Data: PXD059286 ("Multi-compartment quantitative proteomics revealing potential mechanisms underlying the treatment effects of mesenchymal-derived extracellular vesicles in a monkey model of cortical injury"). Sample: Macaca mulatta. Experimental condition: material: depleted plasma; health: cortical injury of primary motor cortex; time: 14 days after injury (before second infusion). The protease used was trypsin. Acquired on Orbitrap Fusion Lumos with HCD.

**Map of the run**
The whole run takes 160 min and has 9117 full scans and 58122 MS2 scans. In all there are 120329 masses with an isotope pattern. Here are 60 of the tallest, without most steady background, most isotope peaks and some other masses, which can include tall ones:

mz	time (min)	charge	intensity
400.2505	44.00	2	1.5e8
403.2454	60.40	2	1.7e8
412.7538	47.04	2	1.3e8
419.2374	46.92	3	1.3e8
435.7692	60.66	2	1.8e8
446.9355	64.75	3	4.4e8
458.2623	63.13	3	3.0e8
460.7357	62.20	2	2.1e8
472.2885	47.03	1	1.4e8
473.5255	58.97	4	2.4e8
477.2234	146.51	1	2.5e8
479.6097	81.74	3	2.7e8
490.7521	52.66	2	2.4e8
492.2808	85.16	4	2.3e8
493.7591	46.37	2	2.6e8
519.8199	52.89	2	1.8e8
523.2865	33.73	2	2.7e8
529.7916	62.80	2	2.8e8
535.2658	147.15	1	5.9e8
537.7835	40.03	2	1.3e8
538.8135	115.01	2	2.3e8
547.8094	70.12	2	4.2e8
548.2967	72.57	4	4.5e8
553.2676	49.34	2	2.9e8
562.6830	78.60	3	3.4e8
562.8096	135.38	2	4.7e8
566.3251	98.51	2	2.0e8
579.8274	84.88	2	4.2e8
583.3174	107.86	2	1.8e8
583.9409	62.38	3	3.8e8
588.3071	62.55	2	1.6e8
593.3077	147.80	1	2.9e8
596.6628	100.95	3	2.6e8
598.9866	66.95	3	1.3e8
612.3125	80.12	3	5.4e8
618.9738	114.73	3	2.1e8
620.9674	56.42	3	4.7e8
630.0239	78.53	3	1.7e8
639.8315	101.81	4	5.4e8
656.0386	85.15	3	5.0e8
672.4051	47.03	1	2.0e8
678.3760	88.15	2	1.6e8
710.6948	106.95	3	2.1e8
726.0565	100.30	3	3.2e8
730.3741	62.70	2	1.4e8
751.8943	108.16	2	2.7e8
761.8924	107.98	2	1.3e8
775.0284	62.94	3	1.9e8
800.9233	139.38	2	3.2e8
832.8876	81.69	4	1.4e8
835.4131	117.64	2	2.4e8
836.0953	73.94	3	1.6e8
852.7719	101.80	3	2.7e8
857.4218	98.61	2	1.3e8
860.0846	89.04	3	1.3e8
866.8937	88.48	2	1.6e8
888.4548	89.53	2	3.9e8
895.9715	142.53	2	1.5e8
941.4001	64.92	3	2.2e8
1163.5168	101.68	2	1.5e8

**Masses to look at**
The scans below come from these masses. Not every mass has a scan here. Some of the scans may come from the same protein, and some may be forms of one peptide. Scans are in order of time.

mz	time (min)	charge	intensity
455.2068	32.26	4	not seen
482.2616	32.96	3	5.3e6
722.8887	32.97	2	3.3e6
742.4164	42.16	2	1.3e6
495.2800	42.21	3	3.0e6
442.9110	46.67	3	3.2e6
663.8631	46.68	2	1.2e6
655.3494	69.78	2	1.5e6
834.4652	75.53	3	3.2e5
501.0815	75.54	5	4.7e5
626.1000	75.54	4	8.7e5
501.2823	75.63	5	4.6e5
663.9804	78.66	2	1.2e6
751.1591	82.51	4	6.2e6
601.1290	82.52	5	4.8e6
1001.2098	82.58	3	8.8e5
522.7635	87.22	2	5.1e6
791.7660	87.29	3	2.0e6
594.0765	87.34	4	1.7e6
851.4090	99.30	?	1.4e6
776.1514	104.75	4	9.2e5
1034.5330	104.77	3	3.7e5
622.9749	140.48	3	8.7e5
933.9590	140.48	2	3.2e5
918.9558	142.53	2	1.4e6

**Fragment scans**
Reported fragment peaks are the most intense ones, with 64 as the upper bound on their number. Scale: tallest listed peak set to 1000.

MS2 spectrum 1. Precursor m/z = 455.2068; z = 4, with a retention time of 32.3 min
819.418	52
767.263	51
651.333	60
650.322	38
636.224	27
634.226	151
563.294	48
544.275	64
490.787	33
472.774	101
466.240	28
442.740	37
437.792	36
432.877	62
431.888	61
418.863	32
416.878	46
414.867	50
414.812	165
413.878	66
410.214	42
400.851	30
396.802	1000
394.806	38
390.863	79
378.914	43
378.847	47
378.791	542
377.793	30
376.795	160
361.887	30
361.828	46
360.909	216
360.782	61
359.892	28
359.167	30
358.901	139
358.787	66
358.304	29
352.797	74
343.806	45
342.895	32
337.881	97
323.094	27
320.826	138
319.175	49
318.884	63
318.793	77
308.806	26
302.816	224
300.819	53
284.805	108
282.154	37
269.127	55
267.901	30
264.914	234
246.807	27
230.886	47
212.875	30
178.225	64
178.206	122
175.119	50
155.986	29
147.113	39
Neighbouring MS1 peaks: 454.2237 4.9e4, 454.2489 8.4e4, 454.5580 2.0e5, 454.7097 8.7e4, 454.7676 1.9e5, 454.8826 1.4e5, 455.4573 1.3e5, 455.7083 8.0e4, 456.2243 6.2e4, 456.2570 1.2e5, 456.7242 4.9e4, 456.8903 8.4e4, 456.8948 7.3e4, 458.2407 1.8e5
Peaks accounted for: b5 = 634.226, y10++ = 544.275, y5 = 651.333, y7 = 819.418, y7++ = 410.214, y1 = 147.113, y12++ = 650.322, b3 = 359.167
Candidates, best first:
1. SRDC[Carbamidomethyl]DPPGNPAHGYFK | 0.90
Source protein: Complement component 4 binding protein beta (C4BPB, F6XIH5)

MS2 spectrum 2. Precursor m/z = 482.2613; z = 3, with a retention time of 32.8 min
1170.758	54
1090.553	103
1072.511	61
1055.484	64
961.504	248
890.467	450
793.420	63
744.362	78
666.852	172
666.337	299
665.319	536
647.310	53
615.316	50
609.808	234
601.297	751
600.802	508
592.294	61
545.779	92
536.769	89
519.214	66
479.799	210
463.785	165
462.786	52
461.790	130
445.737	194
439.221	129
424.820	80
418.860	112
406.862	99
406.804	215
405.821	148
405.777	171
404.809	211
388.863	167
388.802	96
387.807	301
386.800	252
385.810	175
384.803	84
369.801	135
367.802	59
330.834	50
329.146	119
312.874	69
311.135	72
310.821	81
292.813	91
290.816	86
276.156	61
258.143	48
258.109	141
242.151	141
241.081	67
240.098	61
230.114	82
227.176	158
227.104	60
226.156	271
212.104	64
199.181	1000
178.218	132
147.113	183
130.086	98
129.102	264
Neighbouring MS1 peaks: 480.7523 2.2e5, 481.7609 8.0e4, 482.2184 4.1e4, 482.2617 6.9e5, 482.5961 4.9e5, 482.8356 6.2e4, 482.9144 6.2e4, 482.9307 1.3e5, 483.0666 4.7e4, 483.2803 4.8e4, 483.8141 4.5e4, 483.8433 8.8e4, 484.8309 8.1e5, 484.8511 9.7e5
Peaks accounted for: a2 = 199.181, y10-NH3++ = 601.297, y5 = 665.319, y10-H2O++ = 600.802, y7 = 890.467, internal-PK = 226.156, y1-H2O = 129.102, y8 = 961.504, y10++ = 609.808, y7++ = 445.737, y1 = 147.113, b2 = 227.176, internal-QE = 258.109, internal-IQ = 242.151, y3 = 439.221, internal-QEA = 329.146, y9 = 1090.553, y1-NH3 = 130.086, y9++ = 545.779, y9-H2O++ = 536.769, internal-QE-CO = 230.114, internal-PKPEYE = 744.362, internal-QEA-H2O = 311.135, internal-PEYE = 519.214, y6 = 793.420, y2 = 276.156, internal-QE-H2O = 240.098, internal-PE = 227.104, y5-H2O = 647.310, internal-PKPEY = 615.316, y2-H2O = 258.143
Candidates, best first:
1. LIQEAPKPEYEK | 0.99
Source protein: Complement component 4 binding protein beta (C4BPB, F6XIH5)

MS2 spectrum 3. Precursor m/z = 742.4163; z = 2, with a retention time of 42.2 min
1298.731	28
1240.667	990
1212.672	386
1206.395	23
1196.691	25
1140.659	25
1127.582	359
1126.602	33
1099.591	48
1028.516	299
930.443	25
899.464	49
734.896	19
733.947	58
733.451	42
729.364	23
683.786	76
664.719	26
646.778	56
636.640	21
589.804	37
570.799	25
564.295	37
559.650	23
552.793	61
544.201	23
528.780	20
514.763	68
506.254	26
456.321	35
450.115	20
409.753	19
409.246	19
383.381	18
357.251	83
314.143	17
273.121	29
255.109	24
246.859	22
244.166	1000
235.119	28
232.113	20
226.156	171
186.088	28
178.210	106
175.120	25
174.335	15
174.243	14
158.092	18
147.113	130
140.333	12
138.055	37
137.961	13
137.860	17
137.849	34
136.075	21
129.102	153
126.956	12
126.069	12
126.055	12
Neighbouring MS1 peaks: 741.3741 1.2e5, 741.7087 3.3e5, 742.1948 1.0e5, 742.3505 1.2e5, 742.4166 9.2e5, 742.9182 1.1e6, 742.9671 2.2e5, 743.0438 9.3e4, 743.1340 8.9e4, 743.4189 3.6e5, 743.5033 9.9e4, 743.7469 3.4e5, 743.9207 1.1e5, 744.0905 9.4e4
Peaks accounted for: y2 = 244.166, b13 = 1240.667, a13 = 1212.672, b12 = 1127.582, b11 = 1028.516, y2-H2O = 226.156, y1-H2O = 129.102, y1 = 147.113, y3 = 357.251, b11++ = 514.763, b10 = 899.464, a12 = 1099.591, b12++ = 564.295, y4 = 456.321, b3 = 273.121, y13 = 1298.731, b2 = 186.088, b11-NH3++ = 506.254, y11 = 1140.659, b3-H2O = 255.109, b8 = 729.364, a2 = 158.092
Candidates, best first:
1. ANSAGATRAVEVLPK | 0.99
Source protein: Gelsolin (GSN, F7HP21)

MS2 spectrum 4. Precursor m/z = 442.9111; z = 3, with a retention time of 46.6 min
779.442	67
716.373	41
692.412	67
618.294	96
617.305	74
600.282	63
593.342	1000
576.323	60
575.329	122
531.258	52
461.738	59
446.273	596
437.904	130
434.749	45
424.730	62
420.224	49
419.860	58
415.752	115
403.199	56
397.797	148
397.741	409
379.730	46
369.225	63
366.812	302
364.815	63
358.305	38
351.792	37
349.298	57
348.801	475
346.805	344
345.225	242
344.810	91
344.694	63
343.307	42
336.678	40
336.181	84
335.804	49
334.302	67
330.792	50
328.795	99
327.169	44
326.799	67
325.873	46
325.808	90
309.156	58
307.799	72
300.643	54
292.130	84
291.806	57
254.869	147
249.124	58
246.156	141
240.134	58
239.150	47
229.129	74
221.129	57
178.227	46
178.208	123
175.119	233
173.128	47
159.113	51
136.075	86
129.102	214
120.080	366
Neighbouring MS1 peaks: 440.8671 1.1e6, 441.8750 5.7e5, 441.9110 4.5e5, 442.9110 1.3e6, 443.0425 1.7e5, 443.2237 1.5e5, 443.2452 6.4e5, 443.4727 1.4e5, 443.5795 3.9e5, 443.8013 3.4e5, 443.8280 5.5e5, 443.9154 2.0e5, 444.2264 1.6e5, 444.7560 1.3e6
Peaks accounted for: y5 = 593.342, y4 = 446.273, b2-H2O++ = 120.080, y3 = 345.225, y1 = 175.119, y2 = 246.156, y5-H2O = 575.329, b5-NH3 = 618.294, immonium Y = 136.075, internal-YQ = 292.130, b5-H2O = 617.305, y2-NH3 = 229.129, y6 = 692.412, y7 = 779.442, internal-FT = 249.124, b5-H2O++ = 309.156, b2-NH3 = 240.134, internal-FT-CO = 221.129, b3-NH3 = 403.199, b4-NH3 = 531.258, b3 = 420.224, b2-H2O = 239.150, b6-H2O = 716.373
Candidates, best first:
1. QKYQSVFTVAR | 0.99
Source protein: Complement C1q C chain (C1QC, F7HEL0)

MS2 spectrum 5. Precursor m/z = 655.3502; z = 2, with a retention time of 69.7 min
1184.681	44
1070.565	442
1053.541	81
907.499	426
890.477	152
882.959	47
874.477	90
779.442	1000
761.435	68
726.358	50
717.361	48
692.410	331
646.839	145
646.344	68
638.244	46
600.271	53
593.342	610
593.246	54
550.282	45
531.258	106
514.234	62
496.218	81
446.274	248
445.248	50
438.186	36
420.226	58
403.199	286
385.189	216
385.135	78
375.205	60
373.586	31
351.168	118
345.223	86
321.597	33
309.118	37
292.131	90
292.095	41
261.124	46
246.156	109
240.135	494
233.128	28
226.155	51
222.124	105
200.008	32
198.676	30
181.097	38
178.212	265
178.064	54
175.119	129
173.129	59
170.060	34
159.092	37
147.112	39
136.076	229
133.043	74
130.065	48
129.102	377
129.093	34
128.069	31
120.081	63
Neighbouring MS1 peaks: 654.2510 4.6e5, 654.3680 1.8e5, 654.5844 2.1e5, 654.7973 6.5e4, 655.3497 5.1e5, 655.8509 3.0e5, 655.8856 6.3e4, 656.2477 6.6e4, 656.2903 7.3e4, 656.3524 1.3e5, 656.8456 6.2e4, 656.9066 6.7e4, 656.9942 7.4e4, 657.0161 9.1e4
Against scan 4, this peptide measures about 17.03 Da lighter. Recurring here: scan 4's y1, y2, y3, y4, y5, y6 and y7. Moved by the same mass: that scan's b3 to 403.199.
Peaks accounted for: y7 = 779.442, y5 = 593.342, b2 = 240.135, y9 = 1070.565, y8 = 907.499, y6 = 692.410, b3 = 403.199, y4 = 446.274, immonium Y = 136.076, b3-H2O = 385.189, y8-NH3 = 890.477, precursor-NH3++ = 646.839, y1 = 175.119, y2 = 246.156, b4 = 531.258, b2-H2O = 222.124, internal-YQ = 292.131, y3 = 345.223, y9-NH3 = 1053.541, precursor-H2O++ = 646.344, y7-H2O = 761.435, immonium F = 120.081, b4-NH3 = 514.234, a3 = 375.205, internal-KYQ = 420.226, b5-H2O = 600.271, y8-H2O++ = 445.248, b6 = 717.361
Candidates, best first:
1. [Gln->pyro-Glu]-QKYQSVFTVAR | 0.99
Source protein: Complement C1q C chain (C1QC, F7HEL0)

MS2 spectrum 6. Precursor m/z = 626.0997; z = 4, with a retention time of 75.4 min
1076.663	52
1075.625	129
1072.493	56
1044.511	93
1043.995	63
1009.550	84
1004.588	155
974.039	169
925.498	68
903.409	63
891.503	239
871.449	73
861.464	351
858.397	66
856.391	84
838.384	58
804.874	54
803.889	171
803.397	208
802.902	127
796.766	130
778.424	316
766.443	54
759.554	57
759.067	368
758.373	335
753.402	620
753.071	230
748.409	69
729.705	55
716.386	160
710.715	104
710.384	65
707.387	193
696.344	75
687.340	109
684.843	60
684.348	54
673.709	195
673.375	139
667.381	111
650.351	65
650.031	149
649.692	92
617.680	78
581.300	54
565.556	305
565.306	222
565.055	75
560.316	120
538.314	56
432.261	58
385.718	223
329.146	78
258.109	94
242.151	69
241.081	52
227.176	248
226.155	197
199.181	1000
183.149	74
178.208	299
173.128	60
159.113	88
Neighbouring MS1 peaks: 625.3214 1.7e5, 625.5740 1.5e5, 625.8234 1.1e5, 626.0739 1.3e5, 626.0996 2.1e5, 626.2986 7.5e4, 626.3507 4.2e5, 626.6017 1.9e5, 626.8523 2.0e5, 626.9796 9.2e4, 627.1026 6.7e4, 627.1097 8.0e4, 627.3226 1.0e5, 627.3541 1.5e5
Peaks accounted for: a2 = 199.181, y19+++ = 759.067, y14++ = 861.464, y6 = 778.424, b2 = 227.176, y7 = 891.503, internal-PK = 226.155, y17+++ iso1 = 673.709, y5 = 707.387, y16++ = 974.039, y18+++ = 716.386, y8 = 1004.588, y16+++ iso1 = 650.031, y17+++ = 673.375, y20+++ = 796.766, y9 = 1075.625, y4 = 560.316, internal-QE = 258.109, y16+++ = 649.692, y17++ = 1009.550, internal-QEA = 329.146, y12++ = 748.409, internal-IQ = 242.151, y15++ = 925.498, y3 = 432.261, y9++ = 538.314
Candidates, best first:
1. LIQEAPKPEYEKALLAFQERK | 0.99
Source protein: Complement component 4 binding protein beta (C4BPB, F6XIH5)

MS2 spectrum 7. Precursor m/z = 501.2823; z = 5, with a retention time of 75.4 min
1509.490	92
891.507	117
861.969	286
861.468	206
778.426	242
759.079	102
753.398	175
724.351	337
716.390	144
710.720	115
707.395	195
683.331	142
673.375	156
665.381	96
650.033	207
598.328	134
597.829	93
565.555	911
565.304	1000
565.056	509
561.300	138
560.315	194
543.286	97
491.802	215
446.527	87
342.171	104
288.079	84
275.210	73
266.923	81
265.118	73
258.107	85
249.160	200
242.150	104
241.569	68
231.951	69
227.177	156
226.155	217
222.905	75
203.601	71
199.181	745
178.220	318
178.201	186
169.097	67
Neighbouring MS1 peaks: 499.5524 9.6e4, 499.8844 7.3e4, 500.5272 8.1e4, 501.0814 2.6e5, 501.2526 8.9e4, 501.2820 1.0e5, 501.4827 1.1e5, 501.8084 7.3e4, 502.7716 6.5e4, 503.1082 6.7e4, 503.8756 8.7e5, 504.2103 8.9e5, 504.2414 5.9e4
Peaks accounted for: a2 = 199.181, y14++ iso1 = 861.969, y6 = 778.426, y14++ = 861.468, y5 = 707.395, y4 = 560.315, y17+++ = 673.375, b2 = 227.177, y18+++ = 716.390, y7 = 891.507, y19+++ = 759.079, y4-NH3 = 543.286
Candidates, best first:
1. LIQEAPKPEYEKALLAFQERK via the M+1 peak | 0.90
Source protein: Complement component 4 binding protein beta (C4BPB, F6XIH5)

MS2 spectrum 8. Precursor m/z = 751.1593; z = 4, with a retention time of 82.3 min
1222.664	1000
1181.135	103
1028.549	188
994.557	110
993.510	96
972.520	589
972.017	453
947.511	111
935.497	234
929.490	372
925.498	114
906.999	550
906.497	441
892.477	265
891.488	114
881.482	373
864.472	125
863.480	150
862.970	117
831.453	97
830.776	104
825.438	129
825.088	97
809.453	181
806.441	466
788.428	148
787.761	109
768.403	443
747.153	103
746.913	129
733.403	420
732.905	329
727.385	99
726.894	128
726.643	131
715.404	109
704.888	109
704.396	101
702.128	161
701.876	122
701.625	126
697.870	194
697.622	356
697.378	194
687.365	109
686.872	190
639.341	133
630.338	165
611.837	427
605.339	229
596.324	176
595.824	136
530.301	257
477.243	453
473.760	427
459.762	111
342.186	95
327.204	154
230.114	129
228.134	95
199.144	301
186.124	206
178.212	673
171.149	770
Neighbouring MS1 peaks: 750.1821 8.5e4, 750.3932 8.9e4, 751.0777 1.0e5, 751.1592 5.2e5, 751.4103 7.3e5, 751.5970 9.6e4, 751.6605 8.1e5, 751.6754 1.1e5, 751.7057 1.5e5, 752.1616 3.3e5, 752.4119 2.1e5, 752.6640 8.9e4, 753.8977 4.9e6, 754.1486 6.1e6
Peaks accounted for: y11 = 1222.664, a2 = 171.149, y18++ iso1 = 972.520, y17++ iso1 = 906.999, y15++ = 806.441, y18++ = 972.017, y5 = 477.243, y7 = 768.403, y17++ = 906.497, b9++ = 473.760, y11++ = 611.837, y14++ iso1 = 733.403, y8 = 881.482, b9-NH3 = 929.490, y14++ = 732.905, b2 = 199.144, y25+++ = 892.477, b10++ = 530.301, y6 = 605.339, internal-GK = 186.124, b13-H2O++ = 686.872, y19++ = 1028.549, b8 = 809.453, b11++ iso1 = 596.324, b12-H2O++ = 630.338, y26++++ iso2 = 702.128, b3 = 327.204, y8-H2O = 863.480, b11++ = 595.824, b12++ = 639.341, y26++++ = 701.625, y26++++ iso1 = 701.876, y22+++ = 787.761, b13-NH3++ = 687.365, y23+++ = 830.776, y22++ = 1181.135, y13++ = 704.396, internal-PMI = 342.186, internal-VQ = 228.134
Candidates, best first:
1. VVQGKEPAHLMSLFGGKPMIIYKGGTSR | 0.99
Source protein: Gelsolin (GSN, F7HP21)

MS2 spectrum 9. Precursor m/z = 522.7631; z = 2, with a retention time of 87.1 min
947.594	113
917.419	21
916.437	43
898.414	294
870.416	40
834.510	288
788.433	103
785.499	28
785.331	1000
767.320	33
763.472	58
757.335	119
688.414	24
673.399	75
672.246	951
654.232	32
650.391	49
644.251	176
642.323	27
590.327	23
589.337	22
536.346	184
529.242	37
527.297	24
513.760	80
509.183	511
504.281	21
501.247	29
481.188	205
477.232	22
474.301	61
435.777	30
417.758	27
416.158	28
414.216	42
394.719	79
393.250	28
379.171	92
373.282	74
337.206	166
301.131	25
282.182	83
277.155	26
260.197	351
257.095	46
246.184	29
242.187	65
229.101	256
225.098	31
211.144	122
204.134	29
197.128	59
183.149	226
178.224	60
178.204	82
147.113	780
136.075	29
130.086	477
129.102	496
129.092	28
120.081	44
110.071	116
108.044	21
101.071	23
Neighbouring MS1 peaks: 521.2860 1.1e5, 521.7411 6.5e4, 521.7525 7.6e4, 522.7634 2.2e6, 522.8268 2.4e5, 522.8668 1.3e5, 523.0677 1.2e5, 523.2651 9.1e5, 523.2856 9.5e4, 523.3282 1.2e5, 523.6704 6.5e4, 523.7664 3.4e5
Peaks accounted for: b6 = 785.331, b5 = 672.246, y1 = 147.113, b4 = 509.183, y1-H2O = 129.102, y1-NH3 = 130.086, y2 = 260.197, b7 = 898.414, a2 = 229.101, a4 = 481.188, y4 = 536.346, a5 = 644.251, y5++ = 337.206, a6 = 757.335, immonium H = 110.071, y6 = 788.433, precursor-H2O++ = 513.760, y6++ = 394.719, y5 = 673.399, y3 = 373.282, y2-H2O = 242.187, b2 = 257.095, internal-HYI = 414.216, a7 = 870.416, internal-IDHY = 529.242, b6-H2O = 767.320, b5-H2O = 654.232, immonium Y = 136.075, internal-DHY = 416.158, internal-YI = 277.155, internal-HY = 301.131, internal-HYIL = 527.297
Candidates, best first:
1. C[Pyro-carbamidomethyl]IDHYILK | 0.75
2. something unlisted | 0.25
Source protein: Complement component 4 binding protein beta (C4BPB, F6XIH5), if the peptide is right

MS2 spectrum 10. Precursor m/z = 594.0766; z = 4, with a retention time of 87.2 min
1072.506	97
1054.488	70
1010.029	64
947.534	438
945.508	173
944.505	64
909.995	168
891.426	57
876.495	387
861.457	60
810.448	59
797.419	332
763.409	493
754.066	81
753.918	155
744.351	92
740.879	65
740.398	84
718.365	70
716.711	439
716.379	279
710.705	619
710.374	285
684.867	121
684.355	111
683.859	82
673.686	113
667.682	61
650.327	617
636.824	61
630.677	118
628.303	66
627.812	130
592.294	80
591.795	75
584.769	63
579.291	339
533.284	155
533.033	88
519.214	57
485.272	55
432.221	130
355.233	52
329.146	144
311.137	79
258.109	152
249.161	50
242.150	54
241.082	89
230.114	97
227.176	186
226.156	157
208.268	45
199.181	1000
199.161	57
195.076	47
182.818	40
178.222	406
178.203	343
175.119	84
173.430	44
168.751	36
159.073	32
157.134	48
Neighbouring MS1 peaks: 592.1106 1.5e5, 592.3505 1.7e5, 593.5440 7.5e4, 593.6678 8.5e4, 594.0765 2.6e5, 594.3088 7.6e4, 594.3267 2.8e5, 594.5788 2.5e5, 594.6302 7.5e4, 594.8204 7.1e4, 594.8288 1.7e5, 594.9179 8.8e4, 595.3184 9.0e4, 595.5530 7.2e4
Against scan 6, this peptide measures about 128.09 Da lighter. Recurring here: scan 6's b2. Shifted by that mass: that scan's y4 to 432.221 (y3 here), y5 to 579.291 (y4 here), y6 to 650.327 (y5 here), y7 to 763.409 (y6 here), y8 to 876.495 (y7 here).
Peaks accounted for: a2 = 199.181, y5 = 650.327, y6 = 763.409, y18+++ iso1 = 716.711, y8 = 947.534, y7 = 876.495, y4 = 579.291, y13++ = 797.419, y18+++ = 716.379, b2 = 227.176, y16++ = 945.508, y15++ = 909.995, internal-PK = 226.156, internal-QE = 258.109, internal-QEA = 329.146, y3 = 432.221, y16+++ = 630.677, y17+++ = 673.686, internal-QE-CO = 230.114, y1 = 175.119, b13-H2O++ = 740.398, y19+++ = 754.066, internal-QEA-H2O = 311.137, b13-NH3++ = 740.879, y17++ = 1010.029, y14++ = 861.457, internal-IQ = 242.150, b3 = 355.233
Candidates, best first:
1. LIQEAPKPEYEKALLAFQER | 0.99
Source protein: Complement component 4 binding protein beta (C4BPB, F6XIH5)

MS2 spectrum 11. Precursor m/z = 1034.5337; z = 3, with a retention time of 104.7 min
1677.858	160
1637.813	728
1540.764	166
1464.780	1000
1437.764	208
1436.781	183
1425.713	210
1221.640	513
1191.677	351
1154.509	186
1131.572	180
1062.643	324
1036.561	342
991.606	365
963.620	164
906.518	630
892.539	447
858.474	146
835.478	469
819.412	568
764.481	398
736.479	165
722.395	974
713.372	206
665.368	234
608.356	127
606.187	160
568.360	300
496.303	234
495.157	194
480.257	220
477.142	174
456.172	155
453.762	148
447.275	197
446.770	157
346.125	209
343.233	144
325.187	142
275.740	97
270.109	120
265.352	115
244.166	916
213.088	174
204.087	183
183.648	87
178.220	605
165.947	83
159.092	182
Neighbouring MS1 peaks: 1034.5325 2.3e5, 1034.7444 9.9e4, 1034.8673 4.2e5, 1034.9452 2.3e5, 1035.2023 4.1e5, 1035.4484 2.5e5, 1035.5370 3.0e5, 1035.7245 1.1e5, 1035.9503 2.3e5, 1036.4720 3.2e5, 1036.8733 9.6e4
Peaks accounted for: b14 = 1464.780, y7 = 722.395, y15 = 1637.813, y9 = 906.518, y15++ = 819.412, y11 = 1221.640, y8 = 835.478, b8 = 892.539, b7 = 764.481, b9 = 991.606, b11 = 1191.677, b10 = 1062.643, b5 = 568.360, b9++ = 496.303, y6 = 665.368, y4 = 480.257, y13 = 1425.713, y13++ = 713.372, a14 = 1436.781, immonium W = 159.092, internal-PD = 213.088, y14 = 1540.764, a7 = 736.479, b8++ = 446.770, y9++ = 453.762, internal-QPV = 325.187, y5 = 608.356, internal-PDG = 270.109
Candidates, best first:
1. VLRAQPVQVAEGSEPDGFWEALGGKAAYR | 0.99
Source protein: Gelsolin (GSN, F7HP21)

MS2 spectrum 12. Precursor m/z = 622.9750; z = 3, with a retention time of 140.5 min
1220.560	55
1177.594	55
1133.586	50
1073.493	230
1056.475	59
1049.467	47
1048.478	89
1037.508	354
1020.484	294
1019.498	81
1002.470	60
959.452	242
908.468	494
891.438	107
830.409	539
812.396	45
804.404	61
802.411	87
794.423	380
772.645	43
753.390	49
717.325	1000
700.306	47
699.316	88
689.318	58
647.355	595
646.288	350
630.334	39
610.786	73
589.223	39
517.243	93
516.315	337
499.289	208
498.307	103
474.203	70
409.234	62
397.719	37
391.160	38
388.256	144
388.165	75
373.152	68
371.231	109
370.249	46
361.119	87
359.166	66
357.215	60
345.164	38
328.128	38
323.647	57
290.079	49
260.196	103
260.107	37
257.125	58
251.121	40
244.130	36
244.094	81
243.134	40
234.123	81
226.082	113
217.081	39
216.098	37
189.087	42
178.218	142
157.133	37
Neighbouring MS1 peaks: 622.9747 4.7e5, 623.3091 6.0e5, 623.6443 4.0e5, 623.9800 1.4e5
Peaks accounted for: b6 = 717.325, y5 = 647.355, b7 = 830.409, y7 = 908.468, y6 = 794.423, y8 = 1037.508, b5 = 646.288, y4 = 516.315, y8-NH3 = 1020.484, b8 = 959.452, b9 = 1073.493, y4-NH3 = 499.289, y3 = 388.256, internal-EN-H2O = 226.082, y3-NH3 = 371.231, y7-NH3 = 891.438, y4-H2O = 498.307, y2 = 260.196, b4 = 517.243, b6-H2O = 699.316, internal-C[Carbamidomethyl]EA = 361.119, a7 = 802.411, internal-EN = 244.094, y8-H2O = 1019.498, internal-MQQ = 388.165, b10++ = 610.786, internal-LC[Carbamidomethyl]EA = 474.203, internal-ENF-H2O = 373.152, b6++ = 359.166, b3 = 357.215, b9-NH3 = 1056.475, internal-QQ = 257.125, b5++ = 323.647, b10 = 1220.560, internal-C[Carbamidomethyl]E = 290.079, y13++ = 812.396, internal-IE = 243.134, y5-NH3 = 630.334, internal-ENF = 391.160, internal-EN-CO = 216.098, y6++ = 397.719, internal-MQ = 260.107, b2 = 244.130
Candidates, best first:
1. KDLC[Carbamidomethyl]EAIENFMQQLK | 0.99
Source protein: Complement component 4 binding protein beta (C4BPB, F6XIH5)

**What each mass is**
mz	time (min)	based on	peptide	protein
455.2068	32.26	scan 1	SRDC[Carbamidomethyl]DPPGNPAHGYFK	C4BPB
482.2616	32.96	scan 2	LIQEAPKPEYEK	C4BPB
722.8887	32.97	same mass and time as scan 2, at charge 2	LIQEAPKPEYEK	C4BPB
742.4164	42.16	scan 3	ANSAGATRAVEVLPK	GSN
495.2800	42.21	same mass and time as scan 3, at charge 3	ANSAGATRAVEVLPK	GSN
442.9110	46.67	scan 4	QKYQSVFTVAR	C1QC
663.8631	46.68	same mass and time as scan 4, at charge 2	QKYQSVFTVAR	C1QC
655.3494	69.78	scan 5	[Gln->pyro-Glu]-QKYQSVFTVAR	C1QC
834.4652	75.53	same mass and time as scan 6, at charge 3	LIQEAPKPEYEKALLAFQERK	C4BPB
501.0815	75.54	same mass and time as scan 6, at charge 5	LIQEAPKPEYEKALLAFQERK	C4BPB
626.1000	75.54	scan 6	LIQEAPKPEYEKALLAFQERK	C4BPB
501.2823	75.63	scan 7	LIQEAPKPEYEKALLAFQERK via the M+1 peak	C4BPB
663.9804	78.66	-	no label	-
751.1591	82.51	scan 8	VVQGKEPAHLMSLFGGKPMIIYKGGTSR	GSN
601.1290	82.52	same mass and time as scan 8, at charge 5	VVQGKEPAHLMSLFGGKPMIIYKGGTSR	GSN
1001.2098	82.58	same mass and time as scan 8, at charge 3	VVQGKEPAHLMSLFGGKPMIIYKGGTSR	GSN
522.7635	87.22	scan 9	C[Pyro-carbamidomethyl]IDHYILK (uncertain)	C4BPB, if the peptide is right
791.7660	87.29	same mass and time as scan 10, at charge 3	LIQEAPKPEYEKALLAFQER	C4BPB
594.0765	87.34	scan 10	LIQEAPKPEYEKALLAFQER	C4BPB
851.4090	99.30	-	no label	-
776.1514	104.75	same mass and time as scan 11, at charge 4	VLRAQPVQVAEGSEPDGFWEALGGKAAYR	GSN
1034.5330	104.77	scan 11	VLRAQPVQVAEGSEPDGFWEALGGKAAYR	GSN
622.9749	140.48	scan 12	KDLC[Carbamidomethyl]EAIENFMQQLK	C4BPB
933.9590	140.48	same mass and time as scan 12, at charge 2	KDLC[Carbamidomethyl]EAIENFMQQLK	C4BPB
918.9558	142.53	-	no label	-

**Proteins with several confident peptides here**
- Scans 1, 2, 6, 7, 10 and 12: 5 peptides of Complement component 4 binding protein beta (C4BPB, F6XIH5). These scans cover residues 136-151 and 193-227 of its 252 residues. Scan 9 may belong here too.
- Scans 3, 8 and 11: 3 peptides of Gelsolin (GSN, F7HP21). These scans cover residues 553-580, 597-611 and 651-679 of its 809 residues.